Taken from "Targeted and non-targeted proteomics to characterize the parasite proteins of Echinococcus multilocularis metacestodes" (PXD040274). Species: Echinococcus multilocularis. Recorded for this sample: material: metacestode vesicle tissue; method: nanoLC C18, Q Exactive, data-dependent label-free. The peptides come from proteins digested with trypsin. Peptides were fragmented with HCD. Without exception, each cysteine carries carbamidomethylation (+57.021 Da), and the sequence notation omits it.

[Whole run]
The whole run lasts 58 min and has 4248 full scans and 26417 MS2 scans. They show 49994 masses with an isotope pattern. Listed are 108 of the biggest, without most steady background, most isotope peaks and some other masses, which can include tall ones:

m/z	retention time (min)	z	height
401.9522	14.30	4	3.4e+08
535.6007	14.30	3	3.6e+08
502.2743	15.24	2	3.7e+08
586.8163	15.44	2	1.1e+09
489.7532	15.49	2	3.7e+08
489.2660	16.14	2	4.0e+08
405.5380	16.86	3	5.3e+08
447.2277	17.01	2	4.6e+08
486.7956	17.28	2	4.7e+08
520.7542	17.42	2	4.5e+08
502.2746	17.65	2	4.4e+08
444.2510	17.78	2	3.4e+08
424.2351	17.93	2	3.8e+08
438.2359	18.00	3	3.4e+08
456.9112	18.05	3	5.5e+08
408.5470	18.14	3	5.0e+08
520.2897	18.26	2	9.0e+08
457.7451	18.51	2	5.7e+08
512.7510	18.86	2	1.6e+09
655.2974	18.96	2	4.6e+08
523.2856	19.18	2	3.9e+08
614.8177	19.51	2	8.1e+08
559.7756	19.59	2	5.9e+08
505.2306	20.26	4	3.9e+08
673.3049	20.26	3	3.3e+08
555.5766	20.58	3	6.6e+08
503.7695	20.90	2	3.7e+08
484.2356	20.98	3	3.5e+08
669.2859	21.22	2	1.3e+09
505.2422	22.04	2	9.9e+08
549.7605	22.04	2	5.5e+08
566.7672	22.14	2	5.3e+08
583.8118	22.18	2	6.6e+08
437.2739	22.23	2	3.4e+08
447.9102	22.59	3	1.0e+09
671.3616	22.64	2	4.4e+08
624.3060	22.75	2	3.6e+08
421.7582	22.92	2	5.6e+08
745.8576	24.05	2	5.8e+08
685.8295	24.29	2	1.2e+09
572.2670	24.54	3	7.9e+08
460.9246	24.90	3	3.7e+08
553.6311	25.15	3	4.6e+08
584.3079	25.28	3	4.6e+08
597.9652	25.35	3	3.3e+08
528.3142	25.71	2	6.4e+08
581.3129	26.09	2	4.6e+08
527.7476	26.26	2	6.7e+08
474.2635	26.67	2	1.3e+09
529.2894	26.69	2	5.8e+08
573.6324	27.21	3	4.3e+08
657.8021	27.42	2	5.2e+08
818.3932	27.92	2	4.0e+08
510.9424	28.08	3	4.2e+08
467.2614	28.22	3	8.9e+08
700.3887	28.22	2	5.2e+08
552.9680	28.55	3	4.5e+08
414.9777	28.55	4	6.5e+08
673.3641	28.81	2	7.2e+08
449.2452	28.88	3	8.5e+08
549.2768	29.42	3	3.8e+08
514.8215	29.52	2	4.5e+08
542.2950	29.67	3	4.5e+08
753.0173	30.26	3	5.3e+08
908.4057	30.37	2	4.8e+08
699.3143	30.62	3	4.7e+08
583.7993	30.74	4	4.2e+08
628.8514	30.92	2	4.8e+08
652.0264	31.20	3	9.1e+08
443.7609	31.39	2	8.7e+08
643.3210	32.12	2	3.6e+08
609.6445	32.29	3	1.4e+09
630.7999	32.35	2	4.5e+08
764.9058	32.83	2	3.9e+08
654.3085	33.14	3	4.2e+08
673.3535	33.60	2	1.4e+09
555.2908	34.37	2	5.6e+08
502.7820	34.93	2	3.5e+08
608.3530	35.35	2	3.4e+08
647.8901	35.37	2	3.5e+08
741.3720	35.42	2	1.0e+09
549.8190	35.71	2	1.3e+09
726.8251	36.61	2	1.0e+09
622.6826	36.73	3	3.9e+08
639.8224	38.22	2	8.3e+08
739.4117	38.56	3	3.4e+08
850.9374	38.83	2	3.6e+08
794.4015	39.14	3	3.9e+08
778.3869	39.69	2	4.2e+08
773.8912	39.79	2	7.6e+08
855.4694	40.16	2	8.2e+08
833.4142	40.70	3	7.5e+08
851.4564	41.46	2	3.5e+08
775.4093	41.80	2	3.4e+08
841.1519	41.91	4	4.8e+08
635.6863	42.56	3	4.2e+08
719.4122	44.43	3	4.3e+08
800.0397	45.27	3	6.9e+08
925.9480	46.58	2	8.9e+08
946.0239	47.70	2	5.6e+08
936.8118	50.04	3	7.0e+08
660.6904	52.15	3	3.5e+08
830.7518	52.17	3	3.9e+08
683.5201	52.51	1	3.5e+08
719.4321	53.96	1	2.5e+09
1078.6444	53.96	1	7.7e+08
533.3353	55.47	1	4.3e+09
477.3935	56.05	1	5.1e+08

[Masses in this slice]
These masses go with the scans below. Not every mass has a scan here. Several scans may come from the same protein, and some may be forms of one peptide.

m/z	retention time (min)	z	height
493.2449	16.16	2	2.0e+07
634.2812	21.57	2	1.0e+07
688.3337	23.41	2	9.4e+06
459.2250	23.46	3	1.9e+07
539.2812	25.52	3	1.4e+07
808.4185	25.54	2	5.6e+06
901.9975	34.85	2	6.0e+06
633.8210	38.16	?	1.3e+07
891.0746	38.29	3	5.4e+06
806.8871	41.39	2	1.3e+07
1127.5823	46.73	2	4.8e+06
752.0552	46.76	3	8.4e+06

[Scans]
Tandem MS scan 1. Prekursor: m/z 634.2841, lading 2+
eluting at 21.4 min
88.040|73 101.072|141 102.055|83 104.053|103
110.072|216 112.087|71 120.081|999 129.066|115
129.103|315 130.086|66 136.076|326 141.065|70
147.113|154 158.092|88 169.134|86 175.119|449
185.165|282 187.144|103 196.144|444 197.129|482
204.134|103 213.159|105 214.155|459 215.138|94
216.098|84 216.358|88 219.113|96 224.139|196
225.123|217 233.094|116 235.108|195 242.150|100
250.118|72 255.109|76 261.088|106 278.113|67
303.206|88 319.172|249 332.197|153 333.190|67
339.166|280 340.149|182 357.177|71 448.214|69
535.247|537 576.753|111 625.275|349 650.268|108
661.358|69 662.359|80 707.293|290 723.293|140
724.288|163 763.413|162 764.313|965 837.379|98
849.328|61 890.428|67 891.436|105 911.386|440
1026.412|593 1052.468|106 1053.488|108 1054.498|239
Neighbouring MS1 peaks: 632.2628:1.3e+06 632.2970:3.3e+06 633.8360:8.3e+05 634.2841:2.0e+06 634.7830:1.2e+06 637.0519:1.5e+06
Explained peaks: {"y(1)": 175.119, "y(3)": 319.172, "y(4)": 448.214, "y(5)": 535.247, "y(6)": 650.268, "y(7)": 707.293, "y(8)": 764.313, "y(9)": 911.386, "y(10)": 1026.412, "b(2)": 242.150, "b(3)": 357.177, "y(1)-NH3": 158.092, "b(2)-H2O": 224.139, "b(2)-NH3": 225.123, "b(3)-H2O": 339.166, "b(3)-NH3": 340.149, "a(1)": 101.072, "a(2)": 214.155, "parent-H2O++": 625.275, "imm(D)": 88.040, "imm(E)": 102.055, "imm(R-NH3)": 112.087, "imm(F)": 120.081}
Leading candidate: QLDFGGDSEGSR - almost certain
Source protein: Serine protease inhibitor (serp1, Q8WT41)
Probable co-eluting peptide: IVYNDSQISAR [z=2] - b(2) 213.159, y(3) 333.190, y(6) 661.358, y(8) 890.428, y(9) 1053.488

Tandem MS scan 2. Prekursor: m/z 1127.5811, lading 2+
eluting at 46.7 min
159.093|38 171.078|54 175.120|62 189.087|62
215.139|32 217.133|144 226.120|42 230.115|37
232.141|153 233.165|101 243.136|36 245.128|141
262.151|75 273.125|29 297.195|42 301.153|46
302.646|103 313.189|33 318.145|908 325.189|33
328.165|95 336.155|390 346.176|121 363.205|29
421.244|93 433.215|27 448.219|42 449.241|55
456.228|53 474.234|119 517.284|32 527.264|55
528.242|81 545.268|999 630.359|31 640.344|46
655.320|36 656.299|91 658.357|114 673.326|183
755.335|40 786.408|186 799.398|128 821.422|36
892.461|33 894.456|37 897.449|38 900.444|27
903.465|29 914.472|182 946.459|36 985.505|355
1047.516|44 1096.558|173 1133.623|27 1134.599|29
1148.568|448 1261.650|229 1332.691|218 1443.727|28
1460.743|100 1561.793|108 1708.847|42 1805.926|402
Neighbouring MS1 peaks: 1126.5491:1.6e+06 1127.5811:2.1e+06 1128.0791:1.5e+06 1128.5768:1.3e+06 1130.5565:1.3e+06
Explained peaks: {"y(1)": 175.120, "y(2)": 232.141, "y(4)": 448.219, "y(5)": 545.268, "y(6)": 673.326, "y(7)": 786.408, "y(8)": 914.472, "y(9)": 985.505, "y(10)": 1148.568, "y(11)": 1261.650, "y(12)": 1332.691, "y(13)": 1460.743, "y(14)": 1561.793, "y(15)": 1708.847, "y(16)": 1805.926, "y(16)++": 903.465, "b(2)": 189.087, "b(3)": 336.155, "b(4)": 449.241, "y(5)-H2O": 527.264, "y(5)-NH3": 528.242, "y(6)-H2O": 655.320, "y(6)-NH3": 656.299, "y(8)-NH3": 897.449, "y(13)-NH3": 1443.727, "y(16)-H2O++": 894.456, "b(2)-H2O": 171.078, "b(3)-H2O": 318.145, "a(4)": 421.244, "int(PF-CO)": 217.133, "int(QP)": 226.120, "int(TQ)": 230.115, "int(PF)": 245.128, "int(TQA)": 301.153, "int(QAL)": 313.189, "int(PFT-H2O)": 328.165, "int(PFT)": 346.176, "int(PFTQ)": 474.234, "int(PFTQAL)": 658.357}
Leading candidate: TSFIPFTQALYAQLQPSEGR - almost certain
Source protein: Serine protease inhibitor (serp1, Q8WT41)

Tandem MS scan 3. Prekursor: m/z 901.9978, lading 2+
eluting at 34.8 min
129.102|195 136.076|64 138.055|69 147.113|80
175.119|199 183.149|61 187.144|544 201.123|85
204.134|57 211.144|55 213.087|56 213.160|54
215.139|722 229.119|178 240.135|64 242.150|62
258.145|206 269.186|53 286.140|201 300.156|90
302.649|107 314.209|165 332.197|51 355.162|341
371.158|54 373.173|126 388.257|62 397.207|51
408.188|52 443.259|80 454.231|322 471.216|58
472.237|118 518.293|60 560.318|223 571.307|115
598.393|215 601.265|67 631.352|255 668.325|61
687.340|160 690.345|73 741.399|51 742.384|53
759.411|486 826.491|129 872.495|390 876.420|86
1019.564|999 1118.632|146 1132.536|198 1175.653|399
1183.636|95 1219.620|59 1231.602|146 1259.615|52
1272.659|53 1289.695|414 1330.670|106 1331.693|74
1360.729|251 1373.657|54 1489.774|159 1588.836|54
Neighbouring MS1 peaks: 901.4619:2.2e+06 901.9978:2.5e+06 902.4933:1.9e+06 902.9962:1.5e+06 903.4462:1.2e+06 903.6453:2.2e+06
Explained peaks: {"y(1)": 175.119, "y(5)": 560.318, "y(6)": 631.352, "y(7)": 759.411, "y(8)": 872.495, "y(9)": 1019.564, "y(10)": 1118.632, "y(11)": 1175.653, "y(12)": 1289.695, "y(13)": 1360.729, "y(14)": 1489.774, "y(15)": 1588.836, "b(2)": 215.139, "b(3)": 314.209, "y(7)-H2O": 741.399, "y(7)-NH3": 742.384, "y(12)-NH3": 1272.659, "b(7)-NH3": 668.325, "a(2)": 187.144, "int(VE-CO)": 201.123, "int(LV)": 213.160, "int(VE)": 229.119, "int(IQ)": 242.150, "int(VEA)": 300.156}
Leading candidate: TLVEANGVFIQAGSQIR - highly likely
Source protein: Serine protease inhibitor (serp1, Q8WT41)

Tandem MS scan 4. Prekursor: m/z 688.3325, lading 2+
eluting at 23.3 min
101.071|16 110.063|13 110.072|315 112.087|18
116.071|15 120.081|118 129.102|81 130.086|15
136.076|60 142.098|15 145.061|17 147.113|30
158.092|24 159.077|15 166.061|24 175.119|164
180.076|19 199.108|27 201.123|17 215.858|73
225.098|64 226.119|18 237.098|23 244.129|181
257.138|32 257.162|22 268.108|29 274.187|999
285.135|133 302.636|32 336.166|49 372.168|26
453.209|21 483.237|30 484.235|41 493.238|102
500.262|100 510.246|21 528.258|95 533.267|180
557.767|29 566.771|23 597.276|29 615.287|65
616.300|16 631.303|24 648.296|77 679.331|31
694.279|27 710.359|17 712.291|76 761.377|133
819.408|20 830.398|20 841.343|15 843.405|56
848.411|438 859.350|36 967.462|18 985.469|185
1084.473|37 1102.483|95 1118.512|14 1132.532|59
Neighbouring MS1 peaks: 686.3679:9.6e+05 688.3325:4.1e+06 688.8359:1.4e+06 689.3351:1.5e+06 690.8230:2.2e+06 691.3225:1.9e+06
Explained peaks: {"y(1)": 175.119, "y(2)": 274.187, "y(5)": 533.267, "y(6)": 648.296, "y(7)": 761.377, "y(8)": 848.411, "y(9)": 985.469, "y(9)++": 493.238, "y(10)": 1132.532, "y(10)++": 566.771, "y(11)++": 616.300, "b(2)": 145.061, "b(3)": 244.129, "b(5)": 528.258, "b(6)": 615.287, "b(8)": 843.405, "b(11)": 1102.483, "y(1)-NH3": 158.092, "y(2)-NH3": 257.162, "y(8)-H2O": 830.398, "y(9)-H2O": 967.462, "y(9)-H2O++": 484.235, "y(10)-H2O++": 557.767, "b(3)-H2O": 226.119, "b(5)-H2O": 510.246, "b(6)-H2O": 597.276, "b(7)-H2O": 710.359, "b(11)-H2O": 1084.473, "a(5)": 500.262, "parent-H2O++": 679.331, "int(SL)": 201.123, "int(HS)": 225.098, "int(FH-CO)": 257.138, "int(FH)": 285.135, "int(FHS)": 372.168, "int(HSLD)": 453.209, "imm(H)": 110.072, "imm(R-NH3)": 112.087, "imm(F)": 120.081}
Leading candidate: SGVFHSLDSGDVR - almost certain
Source protein: Serine protease inhibitor (serp1, Q8WT41)

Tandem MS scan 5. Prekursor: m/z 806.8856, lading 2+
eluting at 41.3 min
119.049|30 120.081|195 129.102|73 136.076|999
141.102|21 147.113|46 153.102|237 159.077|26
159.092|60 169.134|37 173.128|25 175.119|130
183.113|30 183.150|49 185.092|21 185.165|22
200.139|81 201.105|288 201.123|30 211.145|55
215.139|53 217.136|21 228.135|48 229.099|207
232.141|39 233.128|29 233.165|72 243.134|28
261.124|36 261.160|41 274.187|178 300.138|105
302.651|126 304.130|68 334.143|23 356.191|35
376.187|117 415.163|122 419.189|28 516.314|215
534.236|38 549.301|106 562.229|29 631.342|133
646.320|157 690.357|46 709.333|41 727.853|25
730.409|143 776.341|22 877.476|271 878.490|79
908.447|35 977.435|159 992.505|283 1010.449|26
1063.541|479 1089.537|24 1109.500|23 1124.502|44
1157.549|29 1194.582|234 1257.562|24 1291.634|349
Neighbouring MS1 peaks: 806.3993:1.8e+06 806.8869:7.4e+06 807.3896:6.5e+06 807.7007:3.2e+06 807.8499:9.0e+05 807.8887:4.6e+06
Explained peaks: {"y(1)": 175.119, "y(2)": 274.187, "y(4)": 516.314, "y(5)": 631.342, "y(6)": 730.409, "y(7)": 877.476, "y(8)": 992.505, "y(9)": 1063.541, "y(10)": 1194.582, "y(11)": 1291.634, "y(11)++": 646.320, "y(12)++": 727.853, "b(2)": 159.077, "b(4)": 419.189, "b(3)-H2O": 304.130, "int(PM-CO)": 201.105, "int(LE-CO)": 215.139, "int(PM)": 229.099, "int(YP-CO)": 233.128, "int(LE)": 243.134, "int(YP)": 261.124, "int(PMA)": 300.138, "int(ADF)": 334.143, "int(PMAD)": 415.163, "int(PMADF)": 562.229, "imm(F)": 120.081, "imm(Y)": 136.076}
Leading candidate: ASYPMADFVDLEVR - almost certain
Source protein: Serine protease inhibitor (serp1, Q8WT41)

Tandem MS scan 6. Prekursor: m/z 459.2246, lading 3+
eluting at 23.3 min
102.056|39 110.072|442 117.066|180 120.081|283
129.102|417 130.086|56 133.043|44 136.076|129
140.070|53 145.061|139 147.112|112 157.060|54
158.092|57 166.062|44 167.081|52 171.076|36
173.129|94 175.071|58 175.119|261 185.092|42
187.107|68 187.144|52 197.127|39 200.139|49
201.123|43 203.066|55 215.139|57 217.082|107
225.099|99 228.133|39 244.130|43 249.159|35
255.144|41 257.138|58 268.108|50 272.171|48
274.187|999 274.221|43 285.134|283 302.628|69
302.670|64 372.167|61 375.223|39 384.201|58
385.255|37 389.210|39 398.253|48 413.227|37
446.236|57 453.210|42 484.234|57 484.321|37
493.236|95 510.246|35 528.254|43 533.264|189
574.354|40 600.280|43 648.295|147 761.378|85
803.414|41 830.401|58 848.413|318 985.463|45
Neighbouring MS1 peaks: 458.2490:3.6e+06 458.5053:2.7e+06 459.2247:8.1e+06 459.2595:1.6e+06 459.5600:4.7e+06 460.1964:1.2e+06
Same neutral mass as scan 4, in a different charge state and at about the same time. The peaks in common include that scan's y(1), y(2), y(5), y(6), y(7), y(8), y(9) and y(9)++.
Explained peaks: {"y(1)": 175.119, "y(2)": 274.187, "y(3)": 389.210, "y(4)": 446.236, "y(5)": 533.264, "y(6)": 648.295, "y(7)": 761.378, "y(8)": 848.413, "y(9)": 985.463, "y(9)++": 493.236, "b(2)": 145.061, "b(3)": 244.130, "b(5)": 528.254, "y(1)-NH3": 158.092, "y(8)-H2O": 830.401, "y(9)-H2O++": 484.234, "b(5)-H2O": 510.246, "a(2)": 117.066, "int(SL-CO)": 173.129, "int(DS-CO)": 175.071, "int(SL)": 201.123, "int(DS)": 203.066, "int(HS)": 225.099, "int(FH-CO)": 257.138, "int(FH)": 285.134, "int(FHS)": 372.167, "int(VFH)": 384.201, "int(HSLD)": 453.210, "imm(H)": 110.072, "imm(F)": 120.081}
Leading candidate: SGVFHSLDSGDVR - almost certain
Source protein: Serine protease inhibitor (serp1, Q8WT41)

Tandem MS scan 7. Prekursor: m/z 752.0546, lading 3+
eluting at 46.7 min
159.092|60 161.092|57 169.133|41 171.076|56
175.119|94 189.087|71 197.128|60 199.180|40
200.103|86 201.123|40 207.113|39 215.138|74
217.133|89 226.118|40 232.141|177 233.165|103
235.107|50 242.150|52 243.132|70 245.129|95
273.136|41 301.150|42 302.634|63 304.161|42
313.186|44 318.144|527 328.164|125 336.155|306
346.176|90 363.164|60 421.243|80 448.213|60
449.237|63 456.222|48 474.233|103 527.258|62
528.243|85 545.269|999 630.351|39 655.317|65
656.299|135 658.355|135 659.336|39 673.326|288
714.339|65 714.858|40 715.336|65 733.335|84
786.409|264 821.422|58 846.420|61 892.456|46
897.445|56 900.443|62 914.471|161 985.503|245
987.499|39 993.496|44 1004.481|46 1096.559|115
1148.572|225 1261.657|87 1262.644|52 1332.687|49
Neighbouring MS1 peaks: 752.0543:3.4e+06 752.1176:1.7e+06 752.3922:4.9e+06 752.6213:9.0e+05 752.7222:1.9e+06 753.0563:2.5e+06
The same neutral mass as scan 2, at another charge and at about the same time. Shared peaks include scan 2's y(5), y(6), y(7), y(8), y(9), y(10), y(11) and y(12).
Explained peaks: {"y(1)": 175.119, "y(2)": 232.141, "y(4)": 448.213, "y(5)": 545.269, "y(5)++": 273.136, "y(6)": 673.326, "y(7)": 786.409, "y(8)": 914.471, "y(9)": 985.503, "y(10)": 1148.572, "y(11)": 1261.657, "y(12)": 1332.687, "b(2)": 189.087, "b(3)": 336.155, "b(4)": 449.237, "b(9)": 993.496, "y(5)-H2O": 527.258, "y(5)-NH3": 528.243, "y(6)-H2O": 655.317, "y(6)-NH3": 656.299, "y(6)-H2O++": 328.164, "y(8)-NH3": 897.445, "y(15)-NH3++": 846.420, "b(2)-H2O": 171.076, "b(3)-H2O": 318.144, "a(2)": 161.092, "a(4)": 421.243, "int(QA)": 200.103, "int(SF-CO)": 207.113, "int(PF-CO)": 217.133, "int(QP)": 226.118, "int(SF)": 235.107, "int(QL)": 242.150, "int(PF)": 245.129, "int(TQA)": 301.150, "int(QAL)": 313.186, "int(PFT)": 346.176, "int(YAQ)": 363.164, "int(PFTQ)": 474.233, "int(PFTQAL)": 658.355}
Leading candidate: TSFIPFTQALYAQLQPSEGR - almost certain
Source protein: Serine protease inhibitor (serp1, Q8WT41)

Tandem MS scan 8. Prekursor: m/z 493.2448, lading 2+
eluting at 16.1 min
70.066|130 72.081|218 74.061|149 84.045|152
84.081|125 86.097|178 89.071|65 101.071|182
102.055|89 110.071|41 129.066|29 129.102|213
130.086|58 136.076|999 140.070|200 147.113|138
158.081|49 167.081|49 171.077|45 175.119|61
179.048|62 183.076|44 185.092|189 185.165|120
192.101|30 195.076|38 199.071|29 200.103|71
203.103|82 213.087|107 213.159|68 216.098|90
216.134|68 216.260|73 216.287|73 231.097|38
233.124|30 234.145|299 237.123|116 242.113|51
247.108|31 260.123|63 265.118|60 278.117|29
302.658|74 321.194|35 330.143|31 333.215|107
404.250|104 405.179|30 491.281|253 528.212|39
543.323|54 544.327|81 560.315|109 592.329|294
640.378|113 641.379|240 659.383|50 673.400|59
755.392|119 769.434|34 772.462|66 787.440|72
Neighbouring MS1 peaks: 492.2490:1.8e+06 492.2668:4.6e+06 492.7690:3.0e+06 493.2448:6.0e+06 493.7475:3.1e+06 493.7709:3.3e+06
Explained peaks: {"y(1)": 147.113, "y(2)": 234.145, "y(3)": 333.215, "y(4)": 404.250, "y(5)": 491.281, "y(6)": 592.329, "y(7)": 755.392, "b(2)": 231.097, "y(1)-H2O": 129.102, "y(1)-NH3": 130.086, "y(2)-H2O": 216.134, "b(2)-H2O": 213.087, "a(1)": 102.055, "a(2)": 203.103, "int(TY-CO)": 237.123, "int(TSA-H2O)": 242.113, "int(TY-H2O)": 247.108, "int(TSA)": 260.123, "int(TY)": 265.118, "imm(V)": 72.081, "imm(T)": 74.061, "imm(E-H2O)": 84.045, "imm(K-NH3)": 84.081, "imm(Y)": 136.076}
Leading candidate: ETYTSAVSK - almost certain
Source protein: Serine protease inhibitor (serp1, Q8WT41)

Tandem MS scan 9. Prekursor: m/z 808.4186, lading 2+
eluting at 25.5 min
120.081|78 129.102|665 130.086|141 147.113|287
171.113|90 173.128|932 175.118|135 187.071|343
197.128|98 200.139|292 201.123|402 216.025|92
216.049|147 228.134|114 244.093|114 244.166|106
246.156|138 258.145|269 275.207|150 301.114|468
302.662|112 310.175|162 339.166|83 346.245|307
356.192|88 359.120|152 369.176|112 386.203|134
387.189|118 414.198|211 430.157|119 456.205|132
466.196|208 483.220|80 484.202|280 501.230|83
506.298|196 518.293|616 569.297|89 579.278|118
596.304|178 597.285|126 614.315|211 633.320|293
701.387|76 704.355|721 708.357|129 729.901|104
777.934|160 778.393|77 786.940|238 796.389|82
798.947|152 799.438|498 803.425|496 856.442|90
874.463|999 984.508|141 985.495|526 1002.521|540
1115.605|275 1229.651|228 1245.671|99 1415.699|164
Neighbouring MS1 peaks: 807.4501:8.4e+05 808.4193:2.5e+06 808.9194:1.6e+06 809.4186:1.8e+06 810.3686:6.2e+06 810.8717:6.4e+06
Explained peaks: {"y(1)": 147.113, "y(2)": 275.207, "y(3)": 346.245, "y(5)": 518.293, "y(6)": 633.320, "y(7)": 704.355, "y(8)": 803.425, "y(9)": 874.463, "y(10)": 1002.521, "y(11)": 1115.605, "y(12)": 1229.651, "y(14)++": 708.357, "b(2)": 201.123, "b(3)": 258.145, "b(4)": 387.189, "b(5)": 501.230, "b(6)": 614.315, "y(1)-H2O": 129.102, "y(1)-NH3": 130.086, "y(10)-H2O": 984.508, "y(10)-NH3": 985.495, "b(4)-H2O": 369.176, "b(5)-H2O": 483.220, "b(5)-NH3": 484.202, "b(6)-H2O": 596.304, "b(6)-NH3": 597.285, "b(8)-NH3": 796.389, "a(2)": 173.128, "int(LG)": 171.113, "int(GE)": 187.071, "int(AK)": 200.139, "int(NL)": 228.134, "int(EN)": 244.093, "int(GEN)": 301.114, "int(NLQ)": 356.192, "int(ADGD)": 359.120, "int(LGEN)": 414.198}
Leading candidate: SLGENLQAVADGDAKK - almost certain
Source protein: Serine protease inhibitor (serp1, Q8WT41)

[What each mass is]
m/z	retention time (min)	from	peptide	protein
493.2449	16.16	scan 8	ETYTSAVSK	serp1
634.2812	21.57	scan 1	QLDFGGDSEGSR	serp1
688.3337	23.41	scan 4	SGVFHSLDSGDVR	serp1
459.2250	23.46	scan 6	SGVFHSLDSGDVR	serp1
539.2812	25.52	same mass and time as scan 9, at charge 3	SLGENLQAVADGDAKK	serp1
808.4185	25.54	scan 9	SLGENLQAVADGDAKK	serp1
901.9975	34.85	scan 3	TLVEANGVFIQAGSQIR	serp1
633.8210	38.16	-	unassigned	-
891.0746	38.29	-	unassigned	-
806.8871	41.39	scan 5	ASYPMADFVDLEVR	serp1
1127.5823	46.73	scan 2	TSFIPFTQALYAQLQPSEGR	serp1
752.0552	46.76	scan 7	TSFIPFTQALYAQLQPSEGR	serp1

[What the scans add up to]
- Scans 1, 2, 3, 4, 5, 6, 7, 8 and 9: 7 peptides of Serine protease inhibitor (serp1, Q8WT41). These scans cover residues 5-24, 71-112, 120-131, 185-197 and 205-218 of its 382 residues.